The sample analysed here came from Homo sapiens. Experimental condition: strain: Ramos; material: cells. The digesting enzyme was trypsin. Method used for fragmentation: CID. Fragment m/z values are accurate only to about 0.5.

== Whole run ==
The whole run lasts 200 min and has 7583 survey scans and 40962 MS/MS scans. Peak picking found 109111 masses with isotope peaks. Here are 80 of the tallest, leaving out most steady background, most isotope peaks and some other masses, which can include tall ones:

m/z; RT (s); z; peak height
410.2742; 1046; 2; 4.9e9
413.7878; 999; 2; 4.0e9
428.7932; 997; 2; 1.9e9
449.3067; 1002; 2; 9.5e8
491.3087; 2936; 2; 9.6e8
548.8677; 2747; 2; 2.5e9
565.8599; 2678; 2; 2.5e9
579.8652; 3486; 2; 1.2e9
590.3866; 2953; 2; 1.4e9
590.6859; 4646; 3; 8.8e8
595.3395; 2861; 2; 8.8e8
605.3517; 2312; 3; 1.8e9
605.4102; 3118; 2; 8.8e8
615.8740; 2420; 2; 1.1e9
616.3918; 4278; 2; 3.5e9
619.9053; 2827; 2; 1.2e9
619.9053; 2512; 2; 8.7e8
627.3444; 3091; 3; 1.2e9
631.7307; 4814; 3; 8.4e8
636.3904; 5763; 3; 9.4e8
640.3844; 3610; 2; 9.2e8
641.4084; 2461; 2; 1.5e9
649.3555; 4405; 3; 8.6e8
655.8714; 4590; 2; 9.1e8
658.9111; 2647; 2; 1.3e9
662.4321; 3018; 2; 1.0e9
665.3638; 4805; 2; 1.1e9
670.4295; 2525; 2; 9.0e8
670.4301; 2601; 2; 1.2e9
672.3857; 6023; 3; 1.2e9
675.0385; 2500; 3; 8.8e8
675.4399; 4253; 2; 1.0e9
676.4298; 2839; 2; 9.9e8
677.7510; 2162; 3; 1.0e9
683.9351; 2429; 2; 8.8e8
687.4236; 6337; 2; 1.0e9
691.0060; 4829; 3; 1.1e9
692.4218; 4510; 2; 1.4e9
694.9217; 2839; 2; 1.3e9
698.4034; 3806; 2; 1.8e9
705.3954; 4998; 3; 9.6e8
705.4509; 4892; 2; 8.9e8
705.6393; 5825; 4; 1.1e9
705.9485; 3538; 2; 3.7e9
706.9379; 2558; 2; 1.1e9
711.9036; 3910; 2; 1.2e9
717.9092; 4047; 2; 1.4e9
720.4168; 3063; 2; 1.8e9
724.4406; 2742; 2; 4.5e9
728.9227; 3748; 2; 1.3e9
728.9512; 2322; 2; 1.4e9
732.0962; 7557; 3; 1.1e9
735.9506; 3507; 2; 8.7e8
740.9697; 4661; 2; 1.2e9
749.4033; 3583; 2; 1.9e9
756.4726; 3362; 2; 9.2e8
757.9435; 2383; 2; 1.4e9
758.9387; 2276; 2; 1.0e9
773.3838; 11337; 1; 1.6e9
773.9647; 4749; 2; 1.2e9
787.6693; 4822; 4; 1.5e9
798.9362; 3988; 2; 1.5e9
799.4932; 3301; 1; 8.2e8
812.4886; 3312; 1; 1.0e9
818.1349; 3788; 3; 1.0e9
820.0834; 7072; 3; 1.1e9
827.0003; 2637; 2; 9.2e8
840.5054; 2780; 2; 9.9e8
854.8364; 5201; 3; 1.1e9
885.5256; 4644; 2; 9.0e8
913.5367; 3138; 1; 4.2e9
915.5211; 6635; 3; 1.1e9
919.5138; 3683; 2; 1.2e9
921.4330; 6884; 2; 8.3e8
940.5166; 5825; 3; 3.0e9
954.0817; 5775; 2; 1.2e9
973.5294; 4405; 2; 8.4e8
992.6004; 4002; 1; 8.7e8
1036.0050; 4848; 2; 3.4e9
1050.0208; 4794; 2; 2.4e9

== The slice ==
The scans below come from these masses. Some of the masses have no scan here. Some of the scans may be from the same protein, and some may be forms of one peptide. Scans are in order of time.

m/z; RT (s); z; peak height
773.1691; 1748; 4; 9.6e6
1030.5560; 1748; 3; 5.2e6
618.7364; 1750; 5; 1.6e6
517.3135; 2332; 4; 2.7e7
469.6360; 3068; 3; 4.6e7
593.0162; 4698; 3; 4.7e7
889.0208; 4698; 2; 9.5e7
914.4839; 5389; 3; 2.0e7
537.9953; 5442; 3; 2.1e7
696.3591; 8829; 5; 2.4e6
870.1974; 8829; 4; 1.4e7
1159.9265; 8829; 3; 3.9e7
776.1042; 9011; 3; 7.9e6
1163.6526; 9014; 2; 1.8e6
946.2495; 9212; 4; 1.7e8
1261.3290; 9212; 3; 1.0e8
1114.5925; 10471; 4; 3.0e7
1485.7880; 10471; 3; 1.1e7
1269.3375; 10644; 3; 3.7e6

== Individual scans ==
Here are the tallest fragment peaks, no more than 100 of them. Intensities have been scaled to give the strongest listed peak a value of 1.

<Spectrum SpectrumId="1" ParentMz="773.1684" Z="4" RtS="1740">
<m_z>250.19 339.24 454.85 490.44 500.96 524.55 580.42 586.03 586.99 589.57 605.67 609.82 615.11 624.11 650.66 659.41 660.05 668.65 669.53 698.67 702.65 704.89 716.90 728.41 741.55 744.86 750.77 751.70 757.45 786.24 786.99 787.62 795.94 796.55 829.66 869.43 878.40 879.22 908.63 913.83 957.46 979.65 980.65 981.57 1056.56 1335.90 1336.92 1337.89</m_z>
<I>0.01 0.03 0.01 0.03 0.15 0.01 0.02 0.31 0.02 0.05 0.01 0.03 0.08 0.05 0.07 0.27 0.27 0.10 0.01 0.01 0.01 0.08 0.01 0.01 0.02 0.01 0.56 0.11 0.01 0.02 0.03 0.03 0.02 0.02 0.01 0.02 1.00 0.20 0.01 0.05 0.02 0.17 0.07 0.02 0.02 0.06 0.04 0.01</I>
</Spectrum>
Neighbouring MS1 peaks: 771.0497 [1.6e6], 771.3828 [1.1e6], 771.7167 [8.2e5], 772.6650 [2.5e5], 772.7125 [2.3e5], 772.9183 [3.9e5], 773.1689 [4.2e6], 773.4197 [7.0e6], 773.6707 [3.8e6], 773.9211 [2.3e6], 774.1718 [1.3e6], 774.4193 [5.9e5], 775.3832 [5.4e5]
Fragment ions: y12^2+ = 750.77; y13^2+ +A = 786.24; y15^2+ +PS = 878.40; y15^3+ = 586.03; y16^2+ +A = 913.83; y19^2+ +PTS = 1056.56; b7 = 979.65; b7^2+ = 490.44; b11 = 1335.90; b11^2+ = 668.65; b11-H2O^2+ = 659.41; b14-H2O^2+ = 786.99; b7 isotope = 980.65; b11 isotope = 1336.92
Best match: [+304.2071]-AQTSTDAPTSAPSAPPSTPTPSAGK[+304.2071]R
Confidence: 90%
Alternative assignments: none close

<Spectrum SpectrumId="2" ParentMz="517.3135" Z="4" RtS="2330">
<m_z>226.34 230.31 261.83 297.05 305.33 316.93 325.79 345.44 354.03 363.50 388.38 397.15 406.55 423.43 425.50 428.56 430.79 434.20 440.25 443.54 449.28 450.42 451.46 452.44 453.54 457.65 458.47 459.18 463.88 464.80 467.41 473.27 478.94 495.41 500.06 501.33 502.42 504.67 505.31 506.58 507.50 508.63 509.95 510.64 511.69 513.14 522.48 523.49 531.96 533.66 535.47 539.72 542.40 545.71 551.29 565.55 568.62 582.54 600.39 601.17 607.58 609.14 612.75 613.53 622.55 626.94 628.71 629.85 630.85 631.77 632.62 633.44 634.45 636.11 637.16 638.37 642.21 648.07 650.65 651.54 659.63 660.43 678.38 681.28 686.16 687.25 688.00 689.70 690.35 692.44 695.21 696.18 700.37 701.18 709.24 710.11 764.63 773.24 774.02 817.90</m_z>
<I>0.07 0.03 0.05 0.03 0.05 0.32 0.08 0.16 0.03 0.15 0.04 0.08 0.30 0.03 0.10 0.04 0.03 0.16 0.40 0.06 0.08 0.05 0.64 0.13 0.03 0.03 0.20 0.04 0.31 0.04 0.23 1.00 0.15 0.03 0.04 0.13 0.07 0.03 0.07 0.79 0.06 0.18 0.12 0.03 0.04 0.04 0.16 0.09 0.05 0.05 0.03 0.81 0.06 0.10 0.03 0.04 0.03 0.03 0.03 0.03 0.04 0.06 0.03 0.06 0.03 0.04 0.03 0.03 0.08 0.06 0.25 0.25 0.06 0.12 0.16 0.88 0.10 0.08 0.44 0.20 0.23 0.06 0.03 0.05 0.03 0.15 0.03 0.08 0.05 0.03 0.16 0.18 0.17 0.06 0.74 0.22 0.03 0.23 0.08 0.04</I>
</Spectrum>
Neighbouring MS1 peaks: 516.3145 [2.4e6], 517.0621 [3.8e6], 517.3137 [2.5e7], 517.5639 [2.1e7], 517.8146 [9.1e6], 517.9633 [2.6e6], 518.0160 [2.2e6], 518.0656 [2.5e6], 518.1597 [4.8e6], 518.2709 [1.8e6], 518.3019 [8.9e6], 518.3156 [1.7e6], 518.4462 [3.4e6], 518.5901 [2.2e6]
Fragment ions: y1 +K[+304.2071] = 451.46; y2 +A = 522.48; y3 +Q = 650.65; b3^2+ +[+304.2071]-RLD = 345.44; b6^3+ +RLE = 363.50; b7^3+ +E = 406.55; b8^2+ +T = 659.63; b8^3+ = 440.25; b9^2+ +V = 709.24; b9^3+ = 473.27; b10^2+ +Q = 773.24; b11^3+ +A = 539.72; y3-NH3 = 633.44; y1 isotope = 452.44; y3-NH3 isotope = 634.45; y3 isotope = 651.54
Best match: [+304.2071]-RLDRLEETVQAK[+304.2071]
Confidence: 95%
Alternative assignments: none close

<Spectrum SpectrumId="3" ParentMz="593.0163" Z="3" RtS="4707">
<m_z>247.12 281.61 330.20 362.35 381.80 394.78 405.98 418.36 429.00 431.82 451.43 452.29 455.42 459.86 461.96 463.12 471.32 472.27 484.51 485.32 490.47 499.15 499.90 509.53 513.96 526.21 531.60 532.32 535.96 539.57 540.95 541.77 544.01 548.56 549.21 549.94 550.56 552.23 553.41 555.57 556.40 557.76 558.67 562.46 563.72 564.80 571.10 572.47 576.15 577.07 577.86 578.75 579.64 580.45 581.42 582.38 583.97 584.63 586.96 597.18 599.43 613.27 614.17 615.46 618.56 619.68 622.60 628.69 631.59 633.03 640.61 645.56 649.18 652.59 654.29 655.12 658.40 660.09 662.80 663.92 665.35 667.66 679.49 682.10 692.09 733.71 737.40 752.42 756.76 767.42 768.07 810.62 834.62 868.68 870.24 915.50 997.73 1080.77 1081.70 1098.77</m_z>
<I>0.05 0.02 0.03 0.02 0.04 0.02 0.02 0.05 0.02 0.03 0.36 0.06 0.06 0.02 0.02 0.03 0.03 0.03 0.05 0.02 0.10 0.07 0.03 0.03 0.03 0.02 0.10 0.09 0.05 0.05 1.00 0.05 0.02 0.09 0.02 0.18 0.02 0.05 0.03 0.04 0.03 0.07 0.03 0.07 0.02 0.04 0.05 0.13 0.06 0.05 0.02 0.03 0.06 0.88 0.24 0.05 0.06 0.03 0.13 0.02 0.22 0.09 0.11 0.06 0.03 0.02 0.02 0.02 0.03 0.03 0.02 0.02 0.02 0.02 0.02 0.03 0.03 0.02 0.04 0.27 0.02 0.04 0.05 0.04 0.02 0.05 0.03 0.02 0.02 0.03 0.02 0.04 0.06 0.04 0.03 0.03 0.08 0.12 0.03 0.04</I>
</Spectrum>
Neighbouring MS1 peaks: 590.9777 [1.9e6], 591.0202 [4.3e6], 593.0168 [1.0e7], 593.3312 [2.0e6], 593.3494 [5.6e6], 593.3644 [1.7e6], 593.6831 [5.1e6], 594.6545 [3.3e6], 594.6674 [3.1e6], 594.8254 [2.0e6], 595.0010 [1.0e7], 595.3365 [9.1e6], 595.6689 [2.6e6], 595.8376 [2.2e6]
Fragment ions: y1 +K[+304.2071] = 451.43; y2 +E = 580.45; y3 +V = 679.49; b1 +[+304.2071]-I = 418.36; b2 +L = 531.60; b3 +S = 618.56; b5 +DT = 834.62; b6 +Y = 997.73; b7 +T = 1098.77; b7^2+ = 549.94; b8^2+ +V = 599.43; b9^2+ +E = 663.92; b6-H2O^2+ = 490.47; b7-H2O = 1080.77; b7-H2O^2+ = 540.95; y1 isotope = 452.29; y2 isotope = 581.42; b7-H2O isotope = 1081.70
Best match: [+304.2071]-ILSDTYTVEK[+304.2071]
Confidence: 99%
Alternative assignments: none close

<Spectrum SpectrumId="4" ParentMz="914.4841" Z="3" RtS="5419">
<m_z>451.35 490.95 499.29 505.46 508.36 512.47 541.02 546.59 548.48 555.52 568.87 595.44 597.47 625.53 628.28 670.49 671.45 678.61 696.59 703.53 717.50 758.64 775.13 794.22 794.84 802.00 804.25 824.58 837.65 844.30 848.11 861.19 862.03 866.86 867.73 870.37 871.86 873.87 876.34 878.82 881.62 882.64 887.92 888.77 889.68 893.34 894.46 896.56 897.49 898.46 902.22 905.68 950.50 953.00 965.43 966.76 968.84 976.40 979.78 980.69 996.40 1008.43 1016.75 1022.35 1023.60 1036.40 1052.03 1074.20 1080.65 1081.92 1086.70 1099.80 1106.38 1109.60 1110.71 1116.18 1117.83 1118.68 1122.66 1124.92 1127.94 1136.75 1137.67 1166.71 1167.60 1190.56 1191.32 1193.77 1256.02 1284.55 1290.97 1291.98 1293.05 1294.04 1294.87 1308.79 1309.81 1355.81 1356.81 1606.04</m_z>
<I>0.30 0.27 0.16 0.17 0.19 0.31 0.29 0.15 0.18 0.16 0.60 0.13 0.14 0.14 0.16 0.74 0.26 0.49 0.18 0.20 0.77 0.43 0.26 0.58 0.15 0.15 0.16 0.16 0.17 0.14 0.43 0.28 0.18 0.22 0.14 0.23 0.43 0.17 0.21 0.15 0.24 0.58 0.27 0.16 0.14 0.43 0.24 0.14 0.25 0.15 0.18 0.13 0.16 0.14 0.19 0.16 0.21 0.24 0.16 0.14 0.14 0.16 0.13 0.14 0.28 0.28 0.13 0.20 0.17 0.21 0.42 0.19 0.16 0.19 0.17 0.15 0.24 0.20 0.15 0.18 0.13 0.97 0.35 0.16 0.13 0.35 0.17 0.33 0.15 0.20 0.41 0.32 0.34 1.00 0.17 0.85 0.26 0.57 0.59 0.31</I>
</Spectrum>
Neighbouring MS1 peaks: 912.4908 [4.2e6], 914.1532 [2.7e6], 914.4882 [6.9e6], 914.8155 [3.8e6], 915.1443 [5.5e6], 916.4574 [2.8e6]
Fragment ions: y1 +K[+304.2071] = 451.35; y2 +G = 508.36; y3 +S = 595.44; y4 +T = 696.59; y5 +Q = 824.58; y9 = 1136.75; y10^2+ +L = 625.53; y12^2+ +PS = 717.50; y13^2+ +D = 775.13; b2 +[+304.2071]-QI = 546.59; b4 +C[+57.0215]M = 837.65; b7 +DGA = 1080.65; b8 +L = 1193.77; b9 +D = 1308.79; b10^2+ +P = 703.53; b12 +SL = 1606.04; b17^2+ = 1023.60; b18^2+ +T = 1074.20; b19^2+ +S = 1117.83; a3 = 678.61; y9 isotope = 1137.67; b9 isotope = 1309.81
Best match: [+304.2071]-QIC[+57.0215]MDGALDPSLPAGSQTSGK[+304.2071]
Confidence: 99%
Alternative assignments: none close

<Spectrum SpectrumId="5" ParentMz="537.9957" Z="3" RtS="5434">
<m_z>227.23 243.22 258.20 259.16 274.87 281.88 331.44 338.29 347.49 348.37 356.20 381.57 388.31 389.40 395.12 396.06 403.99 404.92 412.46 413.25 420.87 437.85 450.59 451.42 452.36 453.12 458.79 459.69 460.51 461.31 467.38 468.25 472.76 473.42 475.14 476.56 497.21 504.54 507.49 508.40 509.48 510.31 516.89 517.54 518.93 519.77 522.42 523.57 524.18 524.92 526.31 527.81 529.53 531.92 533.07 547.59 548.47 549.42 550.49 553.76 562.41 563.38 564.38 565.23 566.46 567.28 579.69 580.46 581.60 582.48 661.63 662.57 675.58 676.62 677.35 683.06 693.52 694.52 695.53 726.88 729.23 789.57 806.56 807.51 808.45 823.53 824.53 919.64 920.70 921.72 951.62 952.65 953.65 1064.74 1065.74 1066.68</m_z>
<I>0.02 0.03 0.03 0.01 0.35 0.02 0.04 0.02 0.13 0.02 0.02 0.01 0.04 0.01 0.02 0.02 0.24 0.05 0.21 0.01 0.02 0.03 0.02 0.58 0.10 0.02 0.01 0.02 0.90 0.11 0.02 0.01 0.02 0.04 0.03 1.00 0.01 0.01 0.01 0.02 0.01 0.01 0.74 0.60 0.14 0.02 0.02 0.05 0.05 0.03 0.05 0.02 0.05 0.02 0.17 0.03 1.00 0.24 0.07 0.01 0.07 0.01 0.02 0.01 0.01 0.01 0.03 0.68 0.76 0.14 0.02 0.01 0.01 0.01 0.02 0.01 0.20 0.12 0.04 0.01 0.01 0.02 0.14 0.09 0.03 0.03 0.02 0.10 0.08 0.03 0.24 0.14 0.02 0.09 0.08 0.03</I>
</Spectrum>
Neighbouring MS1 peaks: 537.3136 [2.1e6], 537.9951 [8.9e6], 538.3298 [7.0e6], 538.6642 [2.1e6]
Fragment ions: y1 +K[+304.2071] = 451.42; y2 +E = 580.46; y3 +I = 693.52; b6^2+ = 516.89; b7^2+ +E = 581.60; y2-H2O = 562.41; y3^2+ or b3^2+ = 347.49; y4^2+ or b4^2+ = 403.99; y5^2+ or b5^2+ = 460.51; b4 or y4 = 806.56; b5 or y5 = 919.64; y1 isotope = 452.36; y2-H2O isotope = 563.38
Best match: [+304.2071]-C[+57.0215]IDILIEK[+304.2071]
Confidence: 50%
Alternative assignments: [+304.2071]-EQMLLLEK[+304.2071] (30%); [+304.2071]-EFLEQLPK[+304.2071] (10%)
The fragments do not clearly separate these candidates.

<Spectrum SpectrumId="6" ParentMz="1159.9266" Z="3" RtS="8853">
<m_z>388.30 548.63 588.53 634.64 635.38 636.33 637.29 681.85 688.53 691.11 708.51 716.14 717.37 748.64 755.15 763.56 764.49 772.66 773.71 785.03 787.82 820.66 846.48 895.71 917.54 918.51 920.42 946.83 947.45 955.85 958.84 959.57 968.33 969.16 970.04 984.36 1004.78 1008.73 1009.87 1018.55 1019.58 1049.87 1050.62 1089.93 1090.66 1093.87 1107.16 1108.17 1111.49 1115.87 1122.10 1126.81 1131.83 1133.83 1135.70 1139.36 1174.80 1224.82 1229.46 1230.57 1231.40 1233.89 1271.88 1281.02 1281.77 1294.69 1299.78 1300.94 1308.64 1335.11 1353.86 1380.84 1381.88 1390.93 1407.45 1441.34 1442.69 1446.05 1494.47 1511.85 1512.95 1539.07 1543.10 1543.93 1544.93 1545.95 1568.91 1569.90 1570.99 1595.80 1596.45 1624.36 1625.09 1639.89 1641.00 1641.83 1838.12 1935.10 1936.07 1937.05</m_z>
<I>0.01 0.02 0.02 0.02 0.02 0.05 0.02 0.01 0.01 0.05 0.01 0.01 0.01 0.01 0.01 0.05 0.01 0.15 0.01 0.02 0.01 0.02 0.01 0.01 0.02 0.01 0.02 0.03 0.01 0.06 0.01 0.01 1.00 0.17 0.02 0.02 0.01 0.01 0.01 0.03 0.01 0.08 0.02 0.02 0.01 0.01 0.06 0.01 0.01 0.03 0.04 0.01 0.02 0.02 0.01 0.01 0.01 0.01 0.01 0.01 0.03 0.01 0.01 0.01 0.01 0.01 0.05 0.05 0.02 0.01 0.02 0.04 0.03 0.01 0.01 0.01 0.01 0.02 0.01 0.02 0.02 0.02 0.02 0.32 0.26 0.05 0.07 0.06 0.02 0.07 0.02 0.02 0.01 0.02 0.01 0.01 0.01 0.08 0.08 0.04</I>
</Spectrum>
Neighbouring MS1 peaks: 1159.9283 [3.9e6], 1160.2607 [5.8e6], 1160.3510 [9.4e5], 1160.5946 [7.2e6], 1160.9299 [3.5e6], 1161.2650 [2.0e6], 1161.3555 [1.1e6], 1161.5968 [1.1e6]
Fragment ions: y9 = 1018.55; y12 +PAL = 1299.78; y15 +GPD = 1568.91; y19 = 1935.10; y19^2+ = 968.33; y20^2+ +Y = 1049.87; b8^2+ = 634.64; b9 +L = 1380.84; b9^2+ = 691.11; b10 +Y = 1543.93; b10^2+ = 772.66; b14^2+ = 955.85; b15^2+ +G = 984.36; b14-H2O^2+ = 946.83; y9 isotope = 1019.58; y12 isotope = 1300.94; b9 isotope = 1381.88; b10 isotope = 1544.93; y15 isotope = 1569.90; y19 isotope = 1936.07
Best match: K[+304.2071]SDLFQEDLYPPTAGPDPALTAEEWLGGR
Confidence: 95%
Alternative assignments: [+304.2071]-KSDLFQEDLYPPTAGPDPALTAEEWLGGR (5%)
The site of the modification is ambiguous.

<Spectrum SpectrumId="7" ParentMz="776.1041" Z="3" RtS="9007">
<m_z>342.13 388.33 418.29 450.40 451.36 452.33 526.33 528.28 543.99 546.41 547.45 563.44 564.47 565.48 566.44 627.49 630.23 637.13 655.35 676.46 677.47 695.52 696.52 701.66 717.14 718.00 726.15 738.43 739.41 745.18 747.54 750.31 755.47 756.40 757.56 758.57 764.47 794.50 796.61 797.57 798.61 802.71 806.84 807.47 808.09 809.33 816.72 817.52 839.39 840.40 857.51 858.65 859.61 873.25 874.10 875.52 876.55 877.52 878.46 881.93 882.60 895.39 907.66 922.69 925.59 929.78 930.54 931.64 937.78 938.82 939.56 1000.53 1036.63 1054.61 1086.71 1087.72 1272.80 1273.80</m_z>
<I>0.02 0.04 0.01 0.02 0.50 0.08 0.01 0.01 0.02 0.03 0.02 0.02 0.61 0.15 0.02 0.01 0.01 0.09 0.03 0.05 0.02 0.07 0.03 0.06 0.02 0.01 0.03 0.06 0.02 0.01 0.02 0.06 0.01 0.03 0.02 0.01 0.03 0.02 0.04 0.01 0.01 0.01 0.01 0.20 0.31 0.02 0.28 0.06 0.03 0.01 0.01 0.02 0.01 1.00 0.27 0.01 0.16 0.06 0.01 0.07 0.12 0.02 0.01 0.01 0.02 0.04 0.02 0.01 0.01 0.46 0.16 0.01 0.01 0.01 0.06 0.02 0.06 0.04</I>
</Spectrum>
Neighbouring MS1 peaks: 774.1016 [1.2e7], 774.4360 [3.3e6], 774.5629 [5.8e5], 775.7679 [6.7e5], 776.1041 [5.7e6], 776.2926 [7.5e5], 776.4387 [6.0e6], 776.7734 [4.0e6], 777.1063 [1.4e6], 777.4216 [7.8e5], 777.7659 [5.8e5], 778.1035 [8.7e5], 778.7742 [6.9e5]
Fragment ions: y1 +K[+304.2071] = 451.36; y2 +L = 564.47; y3 +M = 695.52; y4 +T = 796.61; y9^2+ = 726.15; b3 +[+304.2071]-IEE = 676.46; b5 +VT = 876.55; b7 +PL = 1086.71; b7^2+ = 543.99; b8 +W = 1272.80; b8^2+ = 637.13; b9^2+ +E = 701.66; b11^2+ +ET = 816.72; b13^2+ +ML = 938.82; y2-H2O = 546.41; b11-H2O^2+ = 807.47; b12-H2O^2+ = 873.25; y1 isotope = 452.33; y2 isotope = 565.48; y3 isotope = 696.52; y4 isotope = 797.57; b5 isotope = 877.52; b7 isotope = 1087.72; b8 isotope = 1273.80
Best match: [+304.2071]-IEEVTPLWEETMLK[+304.2071]
Confidence: 99%
Alternative assignments: none close

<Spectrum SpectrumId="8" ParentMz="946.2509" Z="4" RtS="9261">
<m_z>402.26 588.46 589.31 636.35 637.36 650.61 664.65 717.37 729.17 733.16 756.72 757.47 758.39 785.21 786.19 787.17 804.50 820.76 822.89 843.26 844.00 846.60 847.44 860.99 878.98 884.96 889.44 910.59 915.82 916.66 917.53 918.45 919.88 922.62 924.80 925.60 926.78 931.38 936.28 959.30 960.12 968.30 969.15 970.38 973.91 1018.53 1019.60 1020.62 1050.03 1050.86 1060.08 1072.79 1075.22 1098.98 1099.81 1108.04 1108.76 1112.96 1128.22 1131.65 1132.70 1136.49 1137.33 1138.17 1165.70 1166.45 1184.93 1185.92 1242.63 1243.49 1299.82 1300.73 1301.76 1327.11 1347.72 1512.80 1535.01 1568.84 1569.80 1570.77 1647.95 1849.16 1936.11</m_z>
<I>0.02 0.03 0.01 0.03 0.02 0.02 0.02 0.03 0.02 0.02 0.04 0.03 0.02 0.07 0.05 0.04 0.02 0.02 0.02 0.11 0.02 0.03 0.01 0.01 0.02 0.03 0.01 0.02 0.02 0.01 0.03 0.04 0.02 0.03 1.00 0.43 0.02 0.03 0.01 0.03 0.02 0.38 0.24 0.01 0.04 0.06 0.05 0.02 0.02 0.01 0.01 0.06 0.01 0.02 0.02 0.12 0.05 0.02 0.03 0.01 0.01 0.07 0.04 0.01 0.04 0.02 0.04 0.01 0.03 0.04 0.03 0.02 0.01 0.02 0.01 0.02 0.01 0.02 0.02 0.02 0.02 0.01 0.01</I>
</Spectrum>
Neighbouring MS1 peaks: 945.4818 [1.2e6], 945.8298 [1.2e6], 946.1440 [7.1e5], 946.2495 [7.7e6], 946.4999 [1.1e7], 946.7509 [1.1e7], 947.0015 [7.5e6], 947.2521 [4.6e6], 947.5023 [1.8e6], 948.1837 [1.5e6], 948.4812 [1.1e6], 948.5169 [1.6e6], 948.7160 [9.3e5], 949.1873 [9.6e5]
Against scan 6, the neutral mass is about 304.22 Da heavier. Recurring here: scan 6's y9 and y19^2+. Shifted by that mass, divided by the ion's charge: scan 6's b9^2+ to 843.26, b10^2+ to 924.80, b14^2+ to 1108.04, b15^2+ to 1136.49.
Fragment ions: y5 = 588.46; y6 +E = 717.37; y7 +E = 846.60; y8 +A = 917.53; y9 +T = 1018.53; y12^2+ +PAL = 650.61; y14^2+ +PD = 756.72; y15^2+ +G = 785.21; y16^2+ +A = 820.76; y19^2+ +PPT = 968.30; b9^2+ = 843.26; b10^2+ +Y = 924.80; b14^2+ = 1108.04; b15^2+ +G = 1136.49; b16^2+ +P = 1184.93; b3-NH3 = 922.62; y5 isotope = 589.31; y7 isotope = 847.44; y9 isotope = 1019.60
Best match: [+304.2071]-K[+304.2071]SDLFQEDLYPPTAGPDPALTAEEWLGGR
Confidence: 99%
Alternative assignments: none close

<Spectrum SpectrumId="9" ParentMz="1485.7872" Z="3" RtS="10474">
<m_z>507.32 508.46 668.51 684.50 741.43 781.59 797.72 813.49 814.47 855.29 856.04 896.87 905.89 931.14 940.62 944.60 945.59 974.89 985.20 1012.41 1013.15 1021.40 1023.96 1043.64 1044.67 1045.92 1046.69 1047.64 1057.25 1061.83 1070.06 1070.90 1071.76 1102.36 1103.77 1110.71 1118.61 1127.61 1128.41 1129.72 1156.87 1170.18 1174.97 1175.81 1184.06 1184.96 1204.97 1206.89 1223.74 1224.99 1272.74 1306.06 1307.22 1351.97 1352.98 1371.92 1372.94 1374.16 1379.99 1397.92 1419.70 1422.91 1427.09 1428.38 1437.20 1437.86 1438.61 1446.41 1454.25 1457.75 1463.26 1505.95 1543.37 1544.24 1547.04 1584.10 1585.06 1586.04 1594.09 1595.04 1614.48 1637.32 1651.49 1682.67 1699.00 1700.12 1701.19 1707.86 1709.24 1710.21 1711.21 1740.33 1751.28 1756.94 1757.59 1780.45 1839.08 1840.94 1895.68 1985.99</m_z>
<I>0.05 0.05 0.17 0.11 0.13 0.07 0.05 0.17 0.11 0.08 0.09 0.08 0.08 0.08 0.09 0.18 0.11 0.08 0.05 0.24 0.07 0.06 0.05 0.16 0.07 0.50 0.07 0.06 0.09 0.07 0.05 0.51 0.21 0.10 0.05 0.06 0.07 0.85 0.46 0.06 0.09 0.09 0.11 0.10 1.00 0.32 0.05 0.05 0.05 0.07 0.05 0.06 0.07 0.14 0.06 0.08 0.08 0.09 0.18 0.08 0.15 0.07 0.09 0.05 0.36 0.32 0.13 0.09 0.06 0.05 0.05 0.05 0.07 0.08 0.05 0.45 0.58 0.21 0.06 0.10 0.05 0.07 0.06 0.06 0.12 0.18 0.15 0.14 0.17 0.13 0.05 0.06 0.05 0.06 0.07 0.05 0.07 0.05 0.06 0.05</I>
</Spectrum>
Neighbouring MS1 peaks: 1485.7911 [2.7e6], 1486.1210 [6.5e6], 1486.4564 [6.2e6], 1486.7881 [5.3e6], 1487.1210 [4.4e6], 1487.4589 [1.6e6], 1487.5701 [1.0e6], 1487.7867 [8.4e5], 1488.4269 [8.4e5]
Fragment ions: y3 +C[+57.0215]GK[+304.2071] = 668.51; y4 +L = 781.59; y5 +Y = 944.60; y6 +V = 1043.64; y7 +I = 1156.87; y9 +TN = 1371.92; y11 +PD = 1584.10; y12 +D = 1699.00; y15^2+ +PFF = 1045.92; y16^2+ +L = 1102.36; y22^2+ = 1374.16; b3 +[+304.2071]-HLE = 684.50; b4 +E = 813.49; b7 +PLS = 1110.71; b8 +L = 1223.74; b9 +Q = 1351.97; b11 +EL = 1594.09; b11^2+ = 797.72; b12^2+ +D = 855.29; b13^2+ +T = 905.89; b17^2+ = 1070.90; b19^2+ +LL = 1184.06; b21^2+ +PF = 1306.06; b23^2+ +FD = 1437.20; b19-H2O^2+ = 1174.97; b4 isotope = 814.47; y5 isotope = 945.59; y6 isotope = 1044.67; b9 isotope = 1352.98; y9 isotope = 1372.94
Best match: [+304.2071]-HLEEPLSLQELDTSSGVLLPFFDPDTNIVYLC[+57.0215]GK[+304.2071]
Confidence: 99%
Alternative assignments: none close

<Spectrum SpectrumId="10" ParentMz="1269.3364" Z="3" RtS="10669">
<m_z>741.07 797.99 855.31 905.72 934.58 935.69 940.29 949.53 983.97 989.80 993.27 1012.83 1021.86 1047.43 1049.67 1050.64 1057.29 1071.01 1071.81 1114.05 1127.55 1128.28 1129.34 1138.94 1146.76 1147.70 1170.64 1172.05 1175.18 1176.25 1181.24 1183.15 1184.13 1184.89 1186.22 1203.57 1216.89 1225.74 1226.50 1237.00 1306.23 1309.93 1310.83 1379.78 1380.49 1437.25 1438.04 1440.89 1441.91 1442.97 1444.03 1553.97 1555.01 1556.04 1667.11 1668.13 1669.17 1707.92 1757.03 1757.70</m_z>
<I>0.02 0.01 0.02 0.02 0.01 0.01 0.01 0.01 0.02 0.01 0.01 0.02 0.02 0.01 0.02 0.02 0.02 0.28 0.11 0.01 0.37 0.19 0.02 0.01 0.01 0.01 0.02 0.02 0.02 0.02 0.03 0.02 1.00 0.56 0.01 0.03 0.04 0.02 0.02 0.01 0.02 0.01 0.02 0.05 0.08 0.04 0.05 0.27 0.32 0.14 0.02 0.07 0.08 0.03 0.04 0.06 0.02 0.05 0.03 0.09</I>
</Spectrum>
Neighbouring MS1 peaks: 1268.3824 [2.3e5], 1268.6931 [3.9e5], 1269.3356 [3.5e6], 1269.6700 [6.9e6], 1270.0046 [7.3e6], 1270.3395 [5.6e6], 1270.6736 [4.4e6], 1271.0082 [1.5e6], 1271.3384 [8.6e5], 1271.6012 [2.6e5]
Against scan 9, this peptide measures about 649.35 Da lighter. Shared peaks include that scan's b12^2+, b13^2+, b17^2+, b19^2+ and b23^2+. Moved by the same mass: that scan's y12 to 1049.67 (y9 here).
Fragment ions: y9 = 1049.67; y12 +PFF = 1440.89; y13 +L = 1553.97; y14 +L = 1667.11; b12^2+ = 855.31; b13^2+ +T = 905.72; b17^2+ = 1071.01; b18^2+ +L = 1127.55; b19^2+ +L = 1184.13; b23^2+ = 1437.25; y9 isotope = 1050.64; y13 isotope = 1555.01
Best match: [+304.2071]-HLEEPLSLQELDTSSGVLLPFFDPDTNIVYL
Confidence: 90%
Alternative assignments: none close

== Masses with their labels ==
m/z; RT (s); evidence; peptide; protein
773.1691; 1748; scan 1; [+304.2071]-AQTSTDAPTSAPSAPPSTPTPSAGK[+304.2071]R; SUGP1
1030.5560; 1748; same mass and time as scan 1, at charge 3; [+304.2071]-AQTSTDAPTSAPSAPPSTPTPSAGK[+304.2071]R; SUGP1
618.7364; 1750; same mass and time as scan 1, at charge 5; [+304.2071]-AQTSTDAPTSAPSAPPSTPTPSAGK[+304.2071]R; SUGP1
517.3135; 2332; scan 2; [+304.2071]-RLDRLEETVQAK[+304.2071]; CORO1A
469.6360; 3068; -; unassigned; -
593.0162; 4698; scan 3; [+304.2071]-ILSDTYTVEK[+304.2071]; HAUS4
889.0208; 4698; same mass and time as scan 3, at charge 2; [+304.2071]-ILSDTYTVEK[+304.2071]; HAUS4
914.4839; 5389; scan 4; [+304.2071]-QIC[+57.0215]MDGALDPSLPAGSQTSGK[+304.2071]; WDFY4
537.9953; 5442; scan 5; [+304.2071]-C[+57.0215]IDILIEK[+304.2071] (uncertain); -
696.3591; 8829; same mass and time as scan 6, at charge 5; K[+304.2071]SDLFQEDLYPPTAGPDPALTAEEWLGGR (site uncertain); CORO1A
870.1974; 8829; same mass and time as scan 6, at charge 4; K[+304.2071]SDLFQEDLYPPTAGPDPALTAEEWLGGR (site uncertain); CORO1A
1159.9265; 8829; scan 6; K[+304.2071]SDLFQEDLYPPTAGPDPALTAEEWLGGR (site uncertain); CORO1A
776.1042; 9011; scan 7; [+304.2071]-IEEVTPLWEETMLK[+304.2071]; WDFY4
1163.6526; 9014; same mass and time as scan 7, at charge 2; [+304.2071]-IEEVTPLWEETMLK[+304.2071]; WDFY4
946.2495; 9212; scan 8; [+304.2071]-K[+304.2071]SDLFQEDLYPPTAGPDPALTAEEWLGGR; CORO1A
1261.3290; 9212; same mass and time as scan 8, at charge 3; [+304.2071]-K[+304.2071]SDLFQEDLYPPTAGPDPALTAEEWLGGR; CORO1A
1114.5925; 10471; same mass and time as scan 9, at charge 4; [+304.2071]-HLEEPLSLQELDTSSGVLLPFFDPDTNIVYLC[+57.0215]GK[+304.2071]; CORO1A
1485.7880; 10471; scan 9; [+304.2071]-HLEEPLSLQELDTSSGVLLPFFDPDTNIVYLC[+57.0215]GK[+304.2071]; CORO1A
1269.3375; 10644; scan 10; [+304.2071]-HLEEPLSLQELDTSSGVLLPFFDPDTNIVYL; CORO1A

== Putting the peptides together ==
- Scans 2, 6, 8, 9 and 10: 4 peptides of Coronin-1A (CORO1A, P31146). These scans cover residues 254-287, 355-383 and 450-461 of its 461 residues.
- Scans 4 and 7: 2 peptides of WD repeat- and FYVE domain-containing protein 4 (WDFY4, Q6ZS81). These scans cover residues 1567-1587 and 2156-2169 of its 3184 residues.